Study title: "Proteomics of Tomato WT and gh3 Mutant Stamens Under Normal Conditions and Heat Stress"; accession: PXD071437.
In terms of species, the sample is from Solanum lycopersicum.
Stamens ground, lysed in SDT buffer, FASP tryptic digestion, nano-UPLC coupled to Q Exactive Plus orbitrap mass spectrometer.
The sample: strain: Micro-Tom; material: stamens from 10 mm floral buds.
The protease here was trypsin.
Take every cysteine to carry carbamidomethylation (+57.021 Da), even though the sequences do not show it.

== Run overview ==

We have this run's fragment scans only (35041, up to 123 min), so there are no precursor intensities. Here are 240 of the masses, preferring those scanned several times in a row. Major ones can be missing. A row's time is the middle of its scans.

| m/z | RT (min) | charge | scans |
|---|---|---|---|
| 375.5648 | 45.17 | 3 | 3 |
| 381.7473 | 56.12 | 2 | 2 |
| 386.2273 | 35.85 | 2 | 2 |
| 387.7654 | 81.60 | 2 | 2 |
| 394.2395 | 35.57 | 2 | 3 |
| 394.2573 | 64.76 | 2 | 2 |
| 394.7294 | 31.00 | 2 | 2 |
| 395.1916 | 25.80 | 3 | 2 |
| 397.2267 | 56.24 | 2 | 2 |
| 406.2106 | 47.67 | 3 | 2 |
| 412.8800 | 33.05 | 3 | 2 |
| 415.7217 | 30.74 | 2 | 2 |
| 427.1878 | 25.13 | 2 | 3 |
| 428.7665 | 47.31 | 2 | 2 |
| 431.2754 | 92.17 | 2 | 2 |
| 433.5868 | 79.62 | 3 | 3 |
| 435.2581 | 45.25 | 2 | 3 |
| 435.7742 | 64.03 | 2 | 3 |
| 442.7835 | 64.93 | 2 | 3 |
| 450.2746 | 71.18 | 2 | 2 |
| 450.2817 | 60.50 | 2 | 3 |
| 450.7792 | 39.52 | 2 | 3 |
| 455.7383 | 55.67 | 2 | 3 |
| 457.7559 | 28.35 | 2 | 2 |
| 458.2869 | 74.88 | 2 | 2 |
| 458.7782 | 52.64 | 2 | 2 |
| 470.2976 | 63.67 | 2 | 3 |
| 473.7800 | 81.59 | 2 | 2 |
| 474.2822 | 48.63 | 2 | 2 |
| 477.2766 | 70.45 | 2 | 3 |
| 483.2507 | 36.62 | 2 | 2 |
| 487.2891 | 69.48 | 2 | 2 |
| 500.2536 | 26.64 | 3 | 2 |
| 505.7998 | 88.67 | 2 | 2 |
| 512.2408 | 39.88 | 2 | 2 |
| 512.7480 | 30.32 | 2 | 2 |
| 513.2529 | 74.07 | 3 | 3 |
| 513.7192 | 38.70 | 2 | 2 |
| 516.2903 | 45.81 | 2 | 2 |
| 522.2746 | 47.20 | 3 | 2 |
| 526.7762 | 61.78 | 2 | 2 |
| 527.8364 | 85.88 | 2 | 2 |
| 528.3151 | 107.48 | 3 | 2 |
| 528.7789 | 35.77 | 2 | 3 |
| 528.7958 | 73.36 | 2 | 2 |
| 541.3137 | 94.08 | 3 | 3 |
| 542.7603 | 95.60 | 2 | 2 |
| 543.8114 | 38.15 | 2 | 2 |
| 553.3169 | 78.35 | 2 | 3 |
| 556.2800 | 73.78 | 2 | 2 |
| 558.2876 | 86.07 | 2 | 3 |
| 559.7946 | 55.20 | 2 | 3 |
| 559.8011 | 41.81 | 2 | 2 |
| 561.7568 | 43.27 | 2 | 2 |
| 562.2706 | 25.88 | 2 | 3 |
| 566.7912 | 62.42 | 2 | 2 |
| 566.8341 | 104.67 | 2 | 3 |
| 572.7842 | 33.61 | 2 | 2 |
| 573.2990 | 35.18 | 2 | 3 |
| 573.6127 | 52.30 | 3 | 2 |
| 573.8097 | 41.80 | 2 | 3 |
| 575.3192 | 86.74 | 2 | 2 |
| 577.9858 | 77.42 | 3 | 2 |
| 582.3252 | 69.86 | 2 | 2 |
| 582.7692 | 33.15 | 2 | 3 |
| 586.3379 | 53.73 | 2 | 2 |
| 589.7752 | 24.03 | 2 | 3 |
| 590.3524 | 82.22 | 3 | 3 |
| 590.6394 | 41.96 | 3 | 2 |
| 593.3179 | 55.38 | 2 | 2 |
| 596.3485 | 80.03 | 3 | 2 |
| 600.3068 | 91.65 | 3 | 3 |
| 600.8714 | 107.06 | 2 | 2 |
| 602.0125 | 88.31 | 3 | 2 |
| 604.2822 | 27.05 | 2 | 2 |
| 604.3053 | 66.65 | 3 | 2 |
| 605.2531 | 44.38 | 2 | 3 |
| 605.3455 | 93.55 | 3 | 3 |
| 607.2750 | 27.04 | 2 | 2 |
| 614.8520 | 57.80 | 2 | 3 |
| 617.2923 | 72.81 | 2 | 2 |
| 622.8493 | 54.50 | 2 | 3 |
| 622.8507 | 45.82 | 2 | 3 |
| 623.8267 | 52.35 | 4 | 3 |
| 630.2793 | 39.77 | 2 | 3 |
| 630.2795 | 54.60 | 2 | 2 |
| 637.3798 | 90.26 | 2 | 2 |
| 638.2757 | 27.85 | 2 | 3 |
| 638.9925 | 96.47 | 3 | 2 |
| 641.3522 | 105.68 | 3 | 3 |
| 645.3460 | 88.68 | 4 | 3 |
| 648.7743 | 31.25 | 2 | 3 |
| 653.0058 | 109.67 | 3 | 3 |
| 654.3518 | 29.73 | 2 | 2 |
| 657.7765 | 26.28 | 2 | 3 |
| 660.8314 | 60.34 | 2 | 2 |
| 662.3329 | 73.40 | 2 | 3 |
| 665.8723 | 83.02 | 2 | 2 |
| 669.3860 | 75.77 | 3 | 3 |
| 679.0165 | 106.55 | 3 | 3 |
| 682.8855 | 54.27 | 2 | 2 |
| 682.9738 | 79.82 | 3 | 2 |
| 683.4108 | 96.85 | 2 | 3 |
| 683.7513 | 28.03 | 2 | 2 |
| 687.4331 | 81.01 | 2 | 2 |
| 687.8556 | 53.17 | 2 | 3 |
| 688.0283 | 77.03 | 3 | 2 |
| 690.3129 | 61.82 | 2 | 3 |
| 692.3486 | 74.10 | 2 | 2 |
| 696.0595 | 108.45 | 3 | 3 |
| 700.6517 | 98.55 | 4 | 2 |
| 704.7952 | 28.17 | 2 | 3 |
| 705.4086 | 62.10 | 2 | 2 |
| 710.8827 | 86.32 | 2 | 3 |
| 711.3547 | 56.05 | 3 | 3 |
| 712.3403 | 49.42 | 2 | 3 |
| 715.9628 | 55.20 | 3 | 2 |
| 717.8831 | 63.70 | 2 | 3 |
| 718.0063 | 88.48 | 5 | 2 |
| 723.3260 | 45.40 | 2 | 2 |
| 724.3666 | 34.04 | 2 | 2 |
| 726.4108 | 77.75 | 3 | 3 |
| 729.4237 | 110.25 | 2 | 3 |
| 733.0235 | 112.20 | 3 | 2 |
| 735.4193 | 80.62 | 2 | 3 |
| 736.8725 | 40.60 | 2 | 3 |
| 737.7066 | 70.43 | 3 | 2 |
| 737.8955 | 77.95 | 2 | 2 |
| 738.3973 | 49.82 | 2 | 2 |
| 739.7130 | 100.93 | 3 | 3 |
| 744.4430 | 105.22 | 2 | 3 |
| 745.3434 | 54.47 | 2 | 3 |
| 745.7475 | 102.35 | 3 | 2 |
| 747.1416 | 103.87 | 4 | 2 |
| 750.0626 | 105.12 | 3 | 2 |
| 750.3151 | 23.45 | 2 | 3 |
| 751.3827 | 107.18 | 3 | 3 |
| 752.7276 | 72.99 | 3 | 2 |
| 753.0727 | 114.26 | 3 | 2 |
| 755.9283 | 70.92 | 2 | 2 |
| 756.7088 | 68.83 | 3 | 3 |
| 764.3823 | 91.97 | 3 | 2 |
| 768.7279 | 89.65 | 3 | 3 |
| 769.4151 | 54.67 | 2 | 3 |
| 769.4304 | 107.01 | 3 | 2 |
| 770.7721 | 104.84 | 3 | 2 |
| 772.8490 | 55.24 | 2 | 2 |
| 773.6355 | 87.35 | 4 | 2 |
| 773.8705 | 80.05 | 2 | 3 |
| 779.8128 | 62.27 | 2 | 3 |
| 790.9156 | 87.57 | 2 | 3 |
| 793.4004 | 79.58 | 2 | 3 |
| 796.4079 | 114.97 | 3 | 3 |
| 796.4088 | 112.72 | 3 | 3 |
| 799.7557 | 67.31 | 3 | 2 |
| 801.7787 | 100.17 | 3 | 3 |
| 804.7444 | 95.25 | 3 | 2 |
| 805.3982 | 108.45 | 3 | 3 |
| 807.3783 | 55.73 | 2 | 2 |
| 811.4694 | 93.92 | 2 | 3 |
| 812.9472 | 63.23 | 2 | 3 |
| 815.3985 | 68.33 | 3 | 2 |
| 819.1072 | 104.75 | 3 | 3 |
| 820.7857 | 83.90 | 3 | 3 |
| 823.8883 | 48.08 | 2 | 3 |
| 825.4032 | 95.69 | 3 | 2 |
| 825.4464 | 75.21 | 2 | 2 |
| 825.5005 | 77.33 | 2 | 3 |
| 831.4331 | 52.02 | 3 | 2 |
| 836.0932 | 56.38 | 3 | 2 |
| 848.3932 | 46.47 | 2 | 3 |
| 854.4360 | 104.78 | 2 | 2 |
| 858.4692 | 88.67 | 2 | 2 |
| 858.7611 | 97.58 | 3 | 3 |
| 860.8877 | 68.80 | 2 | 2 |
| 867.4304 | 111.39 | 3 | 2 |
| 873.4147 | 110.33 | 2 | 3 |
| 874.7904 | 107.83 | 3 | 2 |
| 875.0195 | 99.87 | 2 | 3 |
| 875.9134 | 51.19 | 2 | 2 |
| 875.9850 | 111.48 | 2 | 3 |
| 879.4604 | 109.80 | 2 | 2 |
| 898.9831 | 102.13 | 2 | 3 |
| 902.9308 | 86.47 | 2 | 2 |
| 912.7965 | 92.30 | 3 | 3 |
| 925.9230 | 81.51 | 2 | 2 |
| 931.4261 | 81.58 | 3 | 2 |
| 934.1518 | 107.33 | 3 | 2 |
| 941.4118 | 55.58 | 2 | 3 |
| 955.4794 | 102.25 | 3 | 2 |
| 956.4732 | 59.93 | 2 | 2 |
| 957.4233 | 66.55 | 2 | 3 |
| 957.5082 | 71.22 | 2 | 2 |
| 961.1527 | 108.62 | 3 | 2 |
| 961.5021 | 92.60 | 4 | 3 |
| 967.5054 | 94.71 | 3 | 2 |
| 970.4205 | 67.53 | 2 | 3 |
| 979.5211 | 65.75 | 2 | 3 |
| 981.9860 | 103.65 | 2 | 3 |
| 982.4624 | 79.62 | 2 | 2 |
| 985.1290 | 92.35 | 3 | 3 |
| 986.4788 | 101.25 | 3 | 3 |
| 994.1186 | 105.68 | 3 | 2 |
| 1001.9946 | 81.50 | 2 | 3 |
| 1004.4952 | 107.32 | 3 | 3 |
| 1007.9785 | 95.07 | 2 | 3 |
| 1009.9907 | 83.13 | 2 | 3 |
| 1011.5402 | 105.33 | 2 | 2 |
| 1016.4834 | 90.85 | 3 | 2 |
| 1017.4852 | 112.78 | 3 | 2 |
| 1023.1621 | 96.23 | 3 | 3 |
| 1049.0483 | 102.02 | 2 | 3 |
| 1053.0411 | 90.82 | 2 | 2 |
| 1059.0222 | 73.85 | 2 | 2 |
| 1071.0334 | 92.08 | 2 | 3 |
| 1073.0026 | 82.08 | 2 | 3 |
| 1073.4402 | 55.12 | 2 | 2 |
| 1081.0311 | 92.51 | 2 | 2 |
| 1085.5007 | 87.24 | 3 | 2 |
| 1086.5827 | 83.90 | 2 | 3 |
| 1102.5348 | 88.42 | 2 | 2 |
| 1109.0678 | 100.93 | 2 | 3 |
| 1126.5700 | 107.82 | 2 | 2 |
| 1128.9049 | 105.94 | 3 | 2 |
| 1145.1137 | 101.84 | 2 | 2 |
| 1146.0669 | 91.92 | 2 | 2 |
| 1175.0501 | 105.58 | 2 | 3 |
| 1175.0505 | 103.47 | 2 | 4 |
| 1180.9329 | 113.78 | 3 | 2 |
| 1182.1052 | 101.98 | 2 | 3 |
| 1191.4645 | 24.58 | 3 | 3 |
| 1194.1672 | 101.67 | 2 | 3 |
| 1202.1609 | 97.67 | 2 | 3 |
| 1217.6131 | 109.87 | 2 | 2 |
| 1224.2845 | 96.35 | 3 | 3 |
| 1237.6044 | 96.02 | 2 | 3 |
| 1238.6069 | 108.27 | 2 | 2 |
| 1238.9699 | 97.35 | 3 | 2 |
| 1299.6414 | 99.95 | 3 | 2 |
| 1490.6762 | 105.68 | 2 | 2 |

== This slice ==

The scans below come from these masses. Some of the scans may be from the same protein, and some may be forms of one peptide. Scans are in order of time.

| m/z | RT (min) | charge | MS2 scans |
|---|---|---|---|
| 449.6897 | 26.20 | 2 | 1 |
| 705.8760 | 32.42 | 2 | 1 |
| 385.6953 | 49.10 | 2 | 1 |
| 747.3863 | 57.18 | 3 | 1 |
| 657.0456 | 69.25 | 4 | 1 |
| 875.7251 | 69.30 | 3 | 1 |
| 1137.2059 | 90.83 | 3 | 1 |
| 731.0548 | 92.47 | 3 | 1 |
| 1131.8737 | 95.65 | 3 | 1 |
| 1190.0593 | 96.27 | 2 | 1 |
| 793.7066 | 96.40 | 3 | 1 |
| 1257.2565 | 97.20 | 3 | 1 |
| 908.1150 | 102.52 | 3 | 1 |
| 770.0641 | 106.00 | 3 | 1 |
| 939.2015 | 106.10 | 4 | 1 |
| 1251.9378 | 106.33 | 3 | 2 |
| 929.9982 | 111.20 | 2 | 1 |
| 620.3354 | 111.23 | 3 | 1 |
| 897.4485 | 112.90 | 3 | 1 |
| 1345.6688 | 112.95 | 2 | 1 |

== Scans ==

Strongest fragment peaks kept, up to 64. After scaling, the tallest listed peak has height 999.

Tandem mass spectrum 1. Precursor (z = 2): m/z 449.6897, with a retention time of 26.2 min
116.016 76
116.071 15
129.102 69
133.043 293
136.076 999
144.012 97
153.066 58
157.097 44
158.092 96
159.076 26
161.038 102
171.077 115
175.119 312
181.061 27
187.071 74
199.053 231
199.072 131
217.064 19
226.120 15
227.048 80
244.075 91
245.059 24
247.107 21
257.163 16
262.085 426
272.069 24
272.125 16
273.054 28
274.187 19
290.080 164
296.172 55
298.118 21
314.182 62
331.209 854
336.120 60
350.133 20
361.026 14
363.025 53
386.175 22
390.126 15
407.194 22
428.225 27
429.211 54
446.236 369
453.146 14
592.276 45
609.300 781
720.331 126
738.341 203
Possible identities: {"CEYDGVR": "99%"}
From: Bifunctional inhibitor/plant lipid transfer protein/seed storage helical domain-containing protein (A0A3Q7HCI1)
Peak assignments: Y immonium at 136.076, y3+ at 331.209, y5+ at 609.300, a2+ at 262.085, y4+ at 446.236, y1+ at 175.119, a1+ at 133.043, y6+ at 738.341, b2+ at 290.080, y6-H2O+ at 720.331, y1-NH3+ at 158.092, int GV-CO at 129.102, y3-NH3+ at 314.182, int YDG at 336.120, y4-NH3+ at 429.211, y5-NH3+ at 592.276, int GV at 157.097, y4-H2O+ at 428.225, b2-H2O+ at 272.069, y2+ at 274.187, int DGV at 272.125, y2-NH3+ at 257.163, b3+ at 453.146

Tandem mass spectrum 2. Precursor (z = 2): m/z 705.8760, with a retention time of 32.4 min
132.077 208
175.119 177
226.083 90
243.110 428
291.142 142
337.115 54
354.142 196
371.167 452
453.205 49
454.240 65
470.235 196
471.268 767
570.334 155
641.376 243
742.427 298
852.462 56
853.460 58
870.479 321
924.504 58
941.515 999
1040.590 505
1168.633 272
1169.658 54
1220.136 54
Possible identities: {"NQQVAQTAVPQAR": "99%"}
From: RRM domain-containing protein (LOC101251491, A0A3Q7HIS5)
Peak assignments: y9+ at 941.515, y4+ at 471.268, y10+ at 1040.590, b3+ at 371.167, b2+ at 243.110, y8+ at 870.479, y7+ at 742.427, y11+ at 1168.633, y6+ at 641.376, b3-NH3+ at 354.142, b4+ at 470.235, y1+ at 175.119, y5+ at 570.334, b2-NH3+ at 226.083, y4-NH3+ at 454.240, y8-NH3+ at 853.460, y9-NH3+ at 924.504, y8-H2O+ at 852.462, b4-NH3+ at 453.205

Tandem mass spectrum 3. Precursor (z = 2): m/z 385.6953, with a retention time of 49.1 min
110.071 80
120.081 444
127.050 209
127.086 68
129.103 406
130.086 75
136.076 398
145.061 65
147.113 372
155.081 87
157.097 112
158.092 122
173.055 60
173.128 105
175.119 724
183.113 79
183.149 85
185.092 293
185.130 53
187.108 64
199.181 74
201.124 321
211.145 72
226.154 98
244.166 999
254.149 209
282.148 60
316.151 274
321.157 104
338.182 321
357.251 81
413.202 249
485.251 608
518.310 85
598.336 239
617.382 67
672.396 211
Possible identities: no reliable match

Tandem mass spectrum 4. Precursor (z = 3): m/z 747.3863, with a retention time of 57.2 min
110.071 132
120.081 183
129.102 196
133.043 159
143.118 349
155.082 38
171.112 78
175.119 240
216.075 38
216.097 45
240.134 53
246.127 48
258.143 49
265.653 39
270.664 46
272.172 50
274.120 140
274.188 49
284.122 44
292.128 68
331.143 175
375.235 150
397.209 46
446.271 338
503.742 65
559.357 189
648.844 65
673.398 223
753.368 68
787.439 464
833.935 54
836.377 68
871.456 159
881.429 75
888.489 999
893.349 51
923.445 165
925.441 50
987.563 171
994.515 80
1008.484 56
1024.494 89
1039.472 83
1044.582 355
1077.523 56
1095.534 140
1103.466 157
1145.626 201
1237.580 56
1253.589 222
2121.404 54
Possible identities: {"AVCIVHNETATGVTNNLATVR": "99%"}
From: alanine--glyoxylate transaminase (LOC101055519, G8Z261)
Peak assignments: y8+ at 888.489, y7+ at 787.439, y10+ at 1044.582, a2+ at 143.118, y4+ at 446.271, y1+ at 175.119, y6+ at 673.398, b12+ at 1253.589, y11+ at 1145.626, y5+ at 559.357, b3+ at 331.143, y9+ at 987.563, b8+ at 923.445, C(cam) immonium at 133.043, y8-NH3+ at 871.456, y3+ at 375.235, int CI at 274.120, b10+ at 1095.534, H immonium at 110.071, b9+ at 1024.494, b2+ at 171.112, b9-H2O++ at 503.742, b10-H2O+ at 1077.523, int TGV-H2O at 240.134, y2+ at 274.188, int TGV at 258.143, int CI-CO at 246.127, int TN at 216.097

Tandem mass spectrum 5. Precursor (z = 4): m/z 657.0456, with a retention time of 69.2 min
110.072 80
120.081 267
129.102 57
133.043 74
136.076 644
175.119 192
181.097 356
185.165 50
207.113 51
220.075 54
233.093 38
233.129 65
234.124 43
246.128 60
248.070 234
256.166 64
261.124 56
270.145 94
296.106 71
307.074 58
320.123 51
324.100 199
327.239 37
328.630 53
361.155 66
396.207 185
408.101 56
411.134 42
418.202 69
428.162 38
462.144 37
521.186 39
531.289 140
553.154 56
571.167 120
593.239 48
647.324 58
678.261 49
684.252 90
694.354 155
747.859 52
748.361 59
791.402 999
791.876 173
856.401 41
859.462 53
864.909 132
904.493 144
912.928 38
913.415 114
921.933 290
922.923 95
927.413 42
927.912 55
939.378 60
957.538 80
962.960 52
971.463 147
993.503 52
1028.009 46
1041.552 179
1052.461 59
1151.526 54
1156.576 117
Possible identities: {"YCSCIVNFSNSHDHLPYLQDR": "99%"}
From: Bifunctional inhibitor/plant lipid transfer protein/seed storage helical domain-containing protein (A0A3Q7HCI1)
Peak assignments: y6+ at 791.402, Y immonium at 136.076, y15++ at 921.933, F immonium at 120.081, int CS at 248.070, b2+ at 324.100, y1+ at 175.119, y6++ at 396.207, y8+ at 1041.552, y5+ at 694.354, y16++ at 971.463, y7+ at 904.493, y4+ at 531.289, y14++ at 864.909, b4+ at 571.167, y9+ at 1156.576, y15-NH3++ at 913.415, b5+ at 684.252, H immonium at 110.072, C(cam) immonium at 133.043, a2+ at 296.106, y3+ at 418.202, int SCI at 361.155, int PY-CO at 233.129, y12++ iso1 at 748.361, y10++ at 647.324, b4-H2O+ at 553.154, int PY at 261.124, int CSC at 408.101, y19++ at 1151.526, int CS-CO at 220.075, y12++ at 747.859, y16-NH3++ at 962.960, y17++ at 1028.009, b3+ at 411.134, y14-NH3++ at 856.401, int CSCI at 521.186, y15-H2O++ at 912.928

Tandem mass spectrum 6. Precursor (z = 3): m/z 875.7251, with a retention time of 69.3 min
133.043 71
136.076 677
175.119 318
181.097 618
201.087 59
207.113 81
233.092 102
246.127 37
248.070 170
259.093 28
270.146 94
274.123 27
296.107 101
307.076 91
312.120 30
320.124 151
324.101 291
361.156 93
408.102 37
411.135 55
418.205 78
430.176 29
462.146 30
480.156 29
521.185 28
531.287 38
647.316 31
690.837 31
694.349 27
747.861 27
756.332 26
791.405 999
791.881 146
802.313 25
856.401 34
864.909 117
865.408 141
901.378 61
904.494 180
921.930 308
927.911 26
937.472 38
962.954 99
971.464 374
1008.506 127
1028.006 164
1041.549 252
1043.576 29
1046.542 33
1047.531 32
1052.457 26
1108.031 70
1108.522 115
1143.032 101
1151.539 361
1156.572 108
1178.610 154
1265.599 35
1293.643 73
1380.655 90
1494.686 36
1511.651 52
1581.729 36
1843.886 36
Same neutral mass as scan 5, in a different charge state and at about the same time. Shared peaks include scan 5's y9+, y10++, y12++, y14++, y15++, y16++, y17++ and y19++.
Possible identities: {"YCSCIVNFSNSHDHLPYLQDR": "99%"}
From: Bifunctional inhibitor/plant lipid transfer protein/seed storage helical domain-containing protein (A0A3Q7HCI1)
Peak assignments: y6+ at 791.405, Y immonium at 136.076, y16++ at 971.464, y19++ at 1151.539, y1+ at 175.119, y15++ at 921.930, b2+ at 324.101, y8+ at 1041.549, y7+ at 904.494, int CS at 248.070, y17++ at 1028.006, y14++ iso1 at 865.408, y14++ at 864.909, y9+ at 1156.572, a2+ at 296.107, y19-NH3++ at 1143.032, y16-NH3++ at 962.954, int SCI at 361.156, y11+ at 1380.655, y3+ at 418.205, y10+ at 1293.643, C(cam) immonium at 133.043, y18++ at 1108.031, b3+ at 411.135, y4+ at 531.287, int CI-CO at 246.127, int CSC at 408.102, y12+ at 1494.686, y13+ at 1581.729, y14-NH3++ at 856.401, y10++ at 647.316, y11++ at 690.837, int CSCI at 521.185, int CI at 274.123, y12++ at 747.861, y5+ at 694.349

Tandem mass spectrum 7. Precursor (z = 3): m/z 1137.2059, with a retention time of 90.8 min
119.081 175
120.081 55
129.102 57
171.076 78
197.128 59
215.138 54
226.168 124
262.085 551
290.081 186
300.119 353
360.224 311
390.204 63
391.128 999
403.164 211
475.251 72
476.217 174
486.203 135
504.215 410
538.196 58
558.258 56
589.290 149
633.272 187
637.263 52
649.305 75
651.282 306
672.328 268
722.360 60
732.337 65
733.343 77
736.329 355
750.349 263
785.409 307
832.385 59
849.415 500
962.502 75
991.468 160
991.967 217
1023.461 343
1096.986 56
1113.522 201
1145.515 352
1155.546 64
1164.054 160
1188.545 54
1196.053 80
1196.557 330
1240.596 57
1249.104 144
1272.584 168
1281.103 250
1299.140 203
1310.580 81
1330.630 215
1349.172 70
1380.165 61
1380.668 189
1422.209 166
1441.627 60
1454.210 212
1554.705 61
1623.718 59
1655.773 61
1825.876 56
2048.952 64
Possible identities: {"TCEIFVVGITPFPSHTCCNNLIIM(ox)NDNVK": "99%"}
From: Bifunctional inhibitor/plant lipid transfer protein/seed storage helical domain-containing protein (A0A3Q7HCI1)
Peak assignments: b3+ at 391.128, b2+ at 262.085, b7+ at 849.415, b4+ at 504.215, y6+ at 736.329, y19++ at 1145.515, y17++ at 1023.461, y3+ at 360.224, y7-CH4SO+ at 785.409, b5+ at 651.282, y6-CH4SO+ at 672.328, b6+ at 750.349, b22++ at 1281.103, y17-CH4SO++ iso1 at 991.967, y23++ at 1330.630, int CEI at 403.164, y19-CH4SO++ at 1113.522, y24++ iso1 at 1380.668, b5-H2O+ at 633.272, int CE at 290.081, a4+ at 476.217, b22-NH3++ at 1272.584, y20-CH4SO++ at 1164.054, y17-CH4SO++ at 991.468, y5+ at 589.290, b4-H2O+ at 486.203, y20++ at 1196.053, y8+ at 962.502, y4+ at 475.251, b6-H2O+ at 732.337, int EIF at 390.204, y24++ at 1380.165, y13+ at 1623.718, int IT-H2O at 197.128, y7-NH3+ at 832.385, y1-H2O+ at 129.102, y18++ at 1096.986, F immonium at 120.081, int IT at 215.138

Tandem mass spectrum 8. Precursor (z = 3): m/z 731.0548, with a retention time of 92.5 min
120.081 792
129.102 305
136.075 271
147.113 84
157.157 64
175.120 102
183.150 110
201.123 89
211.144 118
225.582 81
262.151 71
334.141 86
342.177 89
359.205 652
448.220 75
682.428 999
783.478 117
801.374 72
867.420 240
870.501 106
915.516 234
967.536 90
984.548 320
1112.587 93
Possible identities: {"FGSGVAAASAFLQNSTPLIPSR": "90%"}
From: alanine--glyoxylate transaminase (LOC101055519, G8Z261)
Peak assignments: y6+ at 682.428, F immonium at 120.081, y3+ at 359.205, y9+ at 984.548, int PL at 211.144, y7+ at 783.478, int PL-CO at 183.150, y8+ at 870.501, y1+ at 175.120, y9-NH3+ at 967.536, y3-NH3+ at 342.177, b5+ at 448.220, y2+ at 262.151

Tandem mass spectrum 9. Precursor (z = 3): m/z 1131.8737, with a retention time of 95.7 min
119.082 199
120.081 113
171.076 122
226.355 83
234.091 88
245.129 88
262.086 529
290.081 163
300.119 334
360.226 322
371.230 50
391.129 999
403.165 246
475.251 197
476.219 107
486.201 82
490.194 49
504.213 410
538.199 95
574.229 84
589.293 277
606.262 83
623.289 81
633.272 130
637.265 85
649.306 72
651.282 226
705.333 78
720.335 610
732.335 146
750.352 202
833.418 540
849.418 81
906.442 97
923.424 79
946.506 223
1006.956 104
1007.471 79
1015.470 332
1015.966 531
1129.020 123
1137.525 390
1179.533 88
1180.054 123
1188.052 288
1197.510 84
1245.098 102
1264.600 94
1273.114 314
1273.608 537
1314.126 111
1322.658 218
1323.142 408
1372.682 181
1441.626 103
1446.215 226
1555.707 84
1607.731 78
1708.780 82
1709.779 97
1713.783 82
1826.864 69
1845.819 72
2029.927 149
Against scan 7, the neutral mass is about 16.00 Da lighter. Shared peaks include that scan's b3+, b4+, b5+, b6+, b7+, y3+, y4+ and y5+. Moved by the same mass, divided by the ion's charge: scan 7's y6+ to 720.335, y8+ to 946.506, y13+ to 1607.731, y17++ to 1015.470, y19++ to 1137.525.
Possible identities: {"TCEIFVVGITPFPSHTCCNNLIIMNDNVK": "99%"}
From: Bifunctional inhibitor/plant lipid transfer protein/seed storage helical domain-containing protein (A0A3Q7HCI1)
Peak assignments: b3+ at 391.129, y6+ at 720.335, y7+ at 833.418, y22++ iso1 at 1273.608, y17++ iso1 at 1015.966, b2+ at 262.086, b4+ at 504.213, y19++ at 1137.525, y17++ at 1015.470, y3+ at 360.226, y22++ at 1273.114, y20++ at 1188.052, y5+ at 589.293, int CEI at 403.165, b5+ at 651.282, y8+ at 946.506, b6+ at 750.352, y4+ at 475.251, int CE at 290.081, y17+ at 2029.927, b6-H2O+ at 732.335, b5-H2O+ at 633.272, y19-NH3++ at 1129.020, F immonium at 120.081, y23-NH3++ at 1314.126, a4+ at 476.219, y17-NH3++ at 1006.956, y14+ iso1 at 1709.779, b8+ at 906.442, y22-NH3++ at 1264.600, a2+ at 234.091, y20-NH3++ at 1179.533, int PF at 245.129, y14+ at 1708.780, b4-H2O+ at 486.201, b7+ at 849.418, a5+ at 623.289, y15++ at 923.424, y13+ at 1607.731, y15+ at 1845.819, int VGIT at 371.230

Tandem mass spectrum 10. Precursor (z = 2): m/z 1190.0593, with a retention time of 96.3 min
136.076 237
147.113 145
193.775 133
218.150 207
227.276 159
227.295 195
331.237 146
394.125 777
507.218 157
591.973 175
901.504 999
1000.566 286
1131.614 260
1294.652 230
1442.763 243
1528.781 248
Possible identities: {"YDDLSEQSFYMVGGIDEVIAK": "99%"}
From: ATP synthase subunit beta (A0A3Q7FVP3)
Peak assignments: y9+ at 901.504, b3+ at 394.125, y10+ at 1000.566, y11+ at 1131.614, y14+ at 1528.781, Y immonium at 136.076, y12+ at 1294.652, y2+ at 218.150, b4+ at 507.218, y3+ at 331.237, y1+ at 147.113

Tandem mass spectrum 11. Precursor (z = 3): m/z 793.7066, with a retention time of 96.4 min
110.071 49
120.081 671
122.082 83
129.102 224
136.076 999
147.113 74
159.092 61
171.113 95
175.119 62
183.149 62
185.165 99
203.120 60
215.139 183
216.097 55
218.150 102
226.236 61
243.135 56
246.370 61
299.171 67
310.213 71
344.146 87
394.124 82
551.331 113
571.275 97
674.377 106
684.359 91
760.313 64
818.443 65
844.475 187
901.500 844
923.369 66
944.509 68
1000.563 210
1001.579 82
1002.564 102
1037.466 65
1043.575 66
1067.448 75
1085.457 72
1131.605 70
The same neutral mass as scan 10, at another charge and at about the same time. The peaks in common include scan 10's b3+, y1+, y2+, y9+, y10+ and y11+.
Possible identities: {"YDDLSEQSFYMVGGIDEVIAK": "90%"}
From: ATP synthase subunit beta (A0A3Q7FVP3)
Peak assignments: Y immonium at 136.076, y9+ at 901.500, F immonium at 120.081, y1-H2O+ at 129.102, y10+ at 1000.563, y8+ at 844.475, y6+ at 674.377, y2+ at 218.150, int GI at 171.113, int DDL at 344.146, b3+ at 394.124, y1+ at 147.113, y11+ at 1131.605, int QS at 216.097

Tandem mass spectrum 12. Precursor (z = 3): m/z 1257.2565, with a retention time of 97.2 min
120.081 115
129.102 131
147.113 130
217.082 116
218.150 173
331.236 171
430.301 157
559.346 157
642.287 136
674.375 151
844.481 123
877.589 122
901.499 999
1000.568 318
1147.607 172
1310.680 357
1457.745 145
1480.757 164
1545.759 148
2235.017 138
Compared with scan 10, this peptide measures about 1390.64 Da heavier. Recurring here: that scan's y1+, y2+, y3+, y9+ and y10+.
Possible identities: {"ESINSFQGVLDGKYDDLSEQSFYM(ox)VGGIDEVIAK": "90%"}
From: ATP synthase subunit beta (A0A3Q7FVP3)
Peak assignments: y9+ at 901.499, y12+ at 1310.680, y10+ at 1000.568, y2+ at 218.150, y11+ at 1147.607, y3+ at 331.236, y4+ at 430.301, y5+ at 559.346, y6+ at 674.375, y13+ at 1457.745, y1-H2O+ at 129.102, y1+ at 147.113, y8+ at 844.481, b2+ at 217.082, F immonium at 120.081

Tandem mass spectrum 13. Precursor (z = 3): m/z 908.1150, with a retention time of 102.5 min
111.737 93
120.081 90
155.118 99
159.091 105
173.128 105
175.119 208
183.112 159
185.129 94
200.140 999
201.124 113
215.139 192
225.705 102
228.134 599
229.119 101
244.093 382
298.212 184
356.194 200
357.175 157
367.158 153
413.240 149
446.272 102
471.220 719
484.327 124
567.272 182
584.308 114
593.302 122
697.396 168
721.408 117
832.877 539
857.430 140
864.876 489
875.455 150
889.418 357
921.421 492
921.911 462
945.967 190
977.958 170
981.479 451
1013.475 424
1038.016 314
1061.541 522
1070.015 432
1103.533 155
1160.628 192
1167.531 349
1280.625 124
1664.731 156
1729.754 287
Possible identities: {"NLQDIIAILGM(ox)DELSEDDKM(ox)TVAR": "99%"}
From: ATP synthase subunit beta (A0A3Q7FVP3)
Peak assignments: a2+ at 200.140, b4+ at 471.220, b2+ at 228.134, y15-CH4SO++ at 832.877, y16++ at 921.421, y15++ at 864.876, y18-CH4SO++ at 981.479, y19++ at 1070.015, y18++ at 1013.475, int QD at 244.093, y16-CH4SO++ at 889.418, y10+ at 1167.531, y19-CH4SO++ at 1038.016, y1+ at 175.119, b3+ at 356.194, y17-CH4SO++ at 945.967, int IIA at 298.212, b5-NH3+ at 567.272, y17++ at 977.958, b6+ at 697.396, int LS-H2O at 183.112, int LQD at 357.175, y10-CH4SO+ at 1103.533, int DIIA at 413.240, y11+ at 1280.625, y5+ at 593.302, y6+ at 721.408, b5+ at 584.308, int LS at 201.124, int LS-CO at 173.128, y4+ at 446.272, int DI at 229.119, int IA at 185.129

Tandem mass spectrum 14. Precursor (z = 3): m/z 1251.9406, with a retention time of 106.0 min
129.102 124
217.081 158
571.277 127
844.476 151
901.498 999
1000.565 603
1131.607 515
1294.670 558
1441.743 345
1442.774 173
Against scan 12, this peptide measures about 15.95 Da lighter. Recurring here: scan 12's b2+, y8+, y9+ and y10+.
Possible identities: {"ESINSFQGVLDGKYDDLSEQSFYMVGGIDEVIAK": "60%", "something unlisted": "40%"}
From: ATP synthase subunit beta (A0A3Q7FVP3), if the peptide is right
Peak assignments: y9+ at 901.498, y10+ at 1000.565, y12+ at 1294.670, y11+ at 1131.607, y13+ at 1441.743, b2+ at 217.081, y8+ at 844.476, y1-H2O+ at 129.102

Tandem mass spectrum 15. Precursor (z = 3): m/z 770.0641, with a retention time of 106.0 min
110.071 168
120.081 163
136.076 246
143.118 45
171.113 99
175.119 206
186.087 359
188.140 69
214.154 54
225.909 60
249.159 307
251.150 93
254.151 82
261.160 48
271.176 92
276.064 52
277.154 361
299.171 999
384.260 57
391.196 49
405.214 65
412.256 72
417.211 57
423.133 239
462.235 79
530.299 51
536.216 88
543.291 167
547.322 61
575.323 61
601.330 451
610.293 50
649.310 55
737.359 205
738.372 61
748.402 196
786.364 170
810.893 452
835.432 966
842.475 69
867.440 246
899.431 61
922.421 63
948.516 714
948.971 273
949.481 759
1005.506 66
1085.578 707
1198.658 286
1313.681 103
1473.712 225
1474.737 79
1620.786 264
Possible identities: {"IGQLYIFCDIHLSFPISER": "99%"}
From: Bifunctional inhibitor/plant lipid transfer protein/seed storage helical domain-containing protein (A0A3Q7HCI1)
Peak assignments: b3+ at 299.171, y7+ at 835.432, y8+ at 948.516, y9+ at 1085.578, y13++ at 810.893, y5+ at 601.330, int LY at 277.154, int GQ at 186.087, int LY-CO at 249.159, y10+ at 1198.658, y15++ at 948.971, y13+ at 1620.786, Y immonium at 136.076, y14++ at 867.440, int FCD at 423.133, y12+ at 1473.712, y1+ at 175.119, y12++ at 737.359, y6+ at 748.402, H immonium at 110.071, y9++ at 543.291, F immonium at 120.081, y11+ at 1313.681, b2+ at 171.113, int IH at 251.150, a3+ at 271.176, int IFCD at 536.216, int GQLY at 462.235, b4+ at 412.256, y16++ at 1005.506, int QLY at 405.214, a5+ at 547.322, b5+ at 575.323, a4+ at 384.260, int CD at 276.064, y3+ at 391.196, int IF at 261.160, a2+ at 143.118

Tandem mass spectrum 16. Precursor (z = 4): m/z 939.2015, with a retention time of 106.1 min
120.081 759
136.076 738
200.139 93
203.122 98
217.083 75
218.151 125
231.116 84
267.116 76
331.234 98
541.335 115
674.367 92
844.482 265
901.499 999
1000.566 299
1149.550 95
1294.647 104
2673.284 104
Compared with scan 12, the neutral mass is about 15.97 Da lighter. Shared peaks include that scan's b2+, y2+, y3+, y6+, y8+, y9+ and y10+.
Possible identities: {"ESINSFQGVLDGKYDDLSEQSFYMVGGIDEVIAK": "60%", "something unlisted": "40%"}
From: ATP synthase subunit beta (A0A3Q7FVP3), if the peptide is right
Peak assignments: y9+ at 901.499, F immonium at 120.081, Y immonium at 136.076, y10+ at 1000.566, y8+ at 844.482, y2+ at 218.151, y5-H2O+ at 541.335, y12+ at 1294.647, y3+ at 331.234, int MV-CO at 203.122, y2-H2O+ at 200.139, y6+ at 674.367, int MV at 231.116, b2+ at 217.083

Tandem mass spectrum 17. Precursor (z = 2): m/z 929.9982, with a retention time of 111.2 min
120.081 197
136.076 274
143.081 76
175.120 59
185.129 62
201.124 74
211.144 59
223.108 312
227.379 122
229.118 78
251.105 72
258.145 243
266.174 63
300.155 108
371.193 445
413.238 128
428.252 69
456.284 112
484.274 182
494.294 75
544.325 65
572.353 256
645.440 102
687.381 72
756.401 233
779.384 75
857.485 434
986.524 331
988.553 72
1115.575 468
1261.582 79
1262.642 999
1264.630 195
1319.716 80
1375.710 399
Possible identities: {"AALDLLFEEGLDNVIAR": "99%"}
From: alanine--glyoxylate transaminase (LOC101055519, G8Z261)
Peak assignments: y11+ at 1262.642, y10+ at 1115.575, b4+ at 371.193, y8+ at 857.485, y12+ at 1375.710, y9+ at 986.524, y5+ at 572.353, F immonium at 120.081, b5+ at 484.274, int ALDL at 413.238, a5+ at 456.284, int ALD at 300.155, int LD at 229.118, b2+ at 143.081, int LD-CO at 201.124, y6+ at 687.381, int AL at 185.129, y1+ at 175.120

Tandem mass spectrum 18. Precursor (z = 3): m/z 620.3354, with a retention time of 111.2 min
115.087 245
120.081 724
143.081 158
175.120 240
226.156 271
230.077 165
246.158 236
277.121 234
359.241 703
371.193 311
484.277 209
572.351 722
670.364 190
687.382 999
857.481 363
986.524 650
Same neutral mass as scan 17, in a different charge state and at about the same time. Shared peaks include scan 17's b2+, b4+, b5+, y1+, y5+, y6+, y8+ and y9+.
Possible identities: {"AALDLLFEEGLDNVIAR": "99%"}
From: alanine--glyoxylate transaminase (LOC101055519, G8Z261)
Peak assignments: y6+ at 687.382, F immonium at 120.081, y5+ at 572.351, y3+ at 359.241, y9+ at 986.524, y8+ at 857.481, b4+ at 371.193, a2+ at 115.087, y1+ at 175.120, y2+ at 246.158, int FE at 277.121, b5+ at 484.277, int DN at 230.077, b2+ at 143.081

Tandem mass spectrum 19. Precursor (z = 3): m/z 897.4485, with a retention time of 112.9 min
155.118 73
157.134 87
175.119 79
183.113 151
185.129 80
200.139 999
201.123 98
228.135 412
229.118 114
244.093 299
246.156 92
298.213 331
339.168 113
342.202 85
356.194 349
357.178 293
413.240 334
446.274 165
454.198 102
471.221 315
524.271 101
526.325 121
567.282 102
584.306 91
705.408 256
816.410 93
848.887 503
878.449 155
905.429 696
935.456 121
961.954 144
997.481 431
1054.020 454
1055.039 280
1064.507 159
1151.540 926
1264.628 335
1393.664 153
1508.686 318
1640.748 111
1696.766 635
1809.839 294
Relative to scan 13, this peptide measures about 32.00 Da lighter. The peaks in common include scan 13's b2+, b3+, b4+, b5+, y1+ and y4+. Moved by the same mass, divided by the ion's charge: scan 13's y15++ to 848.887, y16++ to 905.429, y17++ to 961.954, y18++ to 997.481, y19++ to 1054.020.
Possible identities: {"NLQDIIAILGMDELSEDDKMTVAR": "99%"}
From: ATP synthase subunit beta (A0A3Q7FVP3)
Peak assignments: a2+ at 200.139, y10+ at 1151.540, y16++ at 905.429, y15+ at 1696.766, y15++ at 848.887, y19++ at 1054.020, y18++ at 997.481, b2+ at 228.135, b3+ at 356.194, y11+ at 1264.628, int DIIA at 413.240, int IIA at 298.213, y13+ at 1508.686, b4+ at 471.221, int QD at 244.093, y16+ at 1809.839, int LQD at 357.178, y6+ at 705.408, y4+ at 446.274, y9+ at 1064.507, y12+ at 1393.664, int LS-H2O at 183.113, y17++ at 961.954, y8+ at 935.456, int DI at 229.118, b3-NH3+ at 339.168, b4-NH3+ at 454.198, b5-NH3+ at 567.282, int LS at 201.123, y2+ at 246.156, b5+ at 584.306, int IA-CO at 157.134, int DII at 342.202, int IA at 185.129, y1+ at 175.119

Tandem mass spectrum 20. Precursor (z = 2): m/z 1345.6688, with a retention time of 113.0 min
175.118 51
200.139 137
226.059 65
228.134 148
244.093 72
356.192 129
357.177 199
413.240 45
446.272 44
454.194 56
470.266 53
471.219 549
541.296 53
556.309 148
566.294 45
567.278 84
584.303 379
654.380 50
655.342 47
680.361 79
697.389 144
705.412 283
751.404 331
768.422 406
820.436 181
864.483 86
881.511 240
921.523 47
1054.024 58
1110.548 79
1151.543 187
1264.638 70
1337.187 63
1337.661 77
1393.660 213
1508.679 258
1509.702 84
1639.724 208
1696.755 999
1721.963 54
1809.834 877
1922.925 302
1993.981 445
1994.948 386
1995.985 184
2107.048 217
The same neutral mass as scan 19, at another charge and at about the same time. Shared peaks include that scan's y6+, y10+, y11+, y12+, y13+, y15+, y16+ and y19++.
Possible identities: {"NLQDIIAILGMDELSEDDKMTVAR": "99%"}
From: ATP synthase subunit beta (A0A3Q7FVP3)
Peak assignments: y15+ at 1696.755, y16+ at 1809.834, b4+ at 471.219, y18+ at 1993.981, b7+ at 768.422, b5+ at 584.303, b7-NH3+ at 751.404, y17+ at 1922.925, y6+ at 705.412, y13+ at 1508.679, b8+ at 881.511, y19+ at 2107.048, y12+ at 1393.660, y14+ at 1639.724, int LQD at 357.177, y10+ at 1151.543, y7+ at 820.436, a5+ at 556.309, b2+ at 228.134, b6+ at 697.389, a2+ at 200.139, b3+ at 356.192, b8-NH3+ at 864.483, b5-NH3+ at 567.278, b6-NH3+ at 680.361, int QD at 244.093, y11+ at 1264.638, y19++ at 1054.024, b4-NH3+ at 454.194, y1+ at 175.118, int DIIA at 413.240, b5-H2O+ at 566.294, y4+ at 446.272

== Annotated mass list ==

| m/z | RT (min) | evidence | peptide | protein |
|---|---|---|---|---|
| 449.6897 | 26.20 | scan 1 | CEYDGVR | Bifunctional inhibitor/plant lipid transfer protein/seed storage helical domain-containing protein (A0A3Q7HCI1) |
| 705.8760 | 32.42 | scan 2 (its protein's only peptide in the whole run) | NQQVAQTAVPQAR | RRM domain-containing protein (A0A3Q7HIS5) (rests on one peptide) |
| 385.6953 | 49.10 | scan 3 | not assigned | - |
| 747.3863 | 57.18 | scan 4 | AVCIVHNETATGVTNNLATVR | alanine--glyoxylate transaminase (G8Z261) |
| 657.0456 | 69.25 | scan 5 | YCSCIVNFSNSHDHLPYLQDR | Bifunctional inhibitor/plant lipid transfer protein/seed storage helical domain-containing protein (A0A3Q7HCI1) |
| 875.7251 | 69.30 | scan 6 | YCSCIVNFSNSHDHLPYLQDR | Bifunctional inhibitor/plant lipid transfer protein/seed storage helical domain-containing protein (A0A3Q7HCI1) |
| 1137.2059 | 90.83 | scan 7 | TCEIFVVGITPFPSHTCCNNLIIM(ox)NDNVK | Bifunctional inhibitor/plant lipid transfer protein/seed storage helical domain-containing protein (A0A3Q7HCI1) |
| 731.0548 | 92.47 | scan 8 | FGSGVAAASAFLQNSTPLIPSR | alanine--glyoxylate transaminase (G8Z261) |
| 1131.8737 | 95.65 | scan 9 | TCEIFVVGITPFPSHTCCNNLIIMNDNVK | Bifunctional inhibitor/plant lipid transfer protein/seed storage helical domain-containing protein (A0A3Q7HCI1) |
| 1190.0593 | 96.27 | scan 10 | YDDLSEQSFYMVGGIDEVIAK | ATP synthase subunit beta (A0A3Q7FVP3) |
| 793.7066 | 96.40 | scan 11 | YDDLSEQSFYMVGGIDEVIAK | ATP synthase subunit beta (A0A3Q7FVP3) |
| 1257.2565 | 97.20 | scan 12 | ESINSFQGVLDGKYDDLSEQSFYM(ox)VGGIDEVIAK | ATP synthase subunit beta (A0A3Q7FVP3) |
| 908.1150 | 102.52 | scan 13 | NLQDIIAILGM(ox)DELSEDDKM(ox)TVAR | ATP synthase subunit beta (A0A3Q7FVP3) |
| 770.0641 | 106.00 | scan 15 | IGQLYIFCDIHLSFPISER | Bifunctional inhibitor/plant lipid transfer protein/seed storage helical domain-containing protein (A0A3Q7HCI1) |
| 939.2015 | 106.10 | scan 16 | ESINSFQGVLDGKYDDLSEQSFYMVGGIDEVIAK (uncertain) | ATP synthase subunit beta (A0A3Q7FVP3), if the peptide is right |
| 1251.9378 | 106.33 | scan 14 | ESINSFQGVLDGKYDDLSEQSFYMVGGIDEVIAK (uncertain) | ATP synthase subunit beta (A0A3Q7FVP3), if the peptide is right |
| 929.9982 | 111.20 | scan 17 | AALDLLFEEGLDNVIAR | alanine--glyoxylate transaminase (G8Z261) |
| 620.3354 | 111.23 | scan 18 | AALDLLFEEGLDNVIAR | alanine--glyoxylate transaminase (G8Z261) |
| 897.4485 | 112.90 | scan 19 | NLQDIIAILGMDELSEDDKMTVAR | ATP synthase subunit beta (A0A3Q7FVP3) |
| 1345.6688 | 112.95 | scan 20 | NLQDIIAILGMDELSEDDKMTVAR | ATP synthase subunit beta (A0A3Q7FVP3) |

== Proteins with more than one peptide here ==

- Scans 1, 5, 6, 7, 9 and 15: 4 peptides of Bifunctional inhibitor/plant lipid transfer protein/seed storage helical domain-containing protein (A0A3Q7HCI1). These scans cover residues 41-76 and 78-117 of its 123 residues.
- Scans 4, 8, 17 and 18: 3 peptides of alanine--glyoxylate transaminase (LOC101055519, G8Z261). These scans cover residues 140-160, 261-277 and 379-400 of its 401 residues.
- Scans 10, 11, 12, 13, 19 and 20: 3 peptides of ATP synthase subunit beta (A0A3Q7FVP3). These scans cover residues 478-501 and 531-564 of its 574 residues. Scans 14 and 16 may belong here too.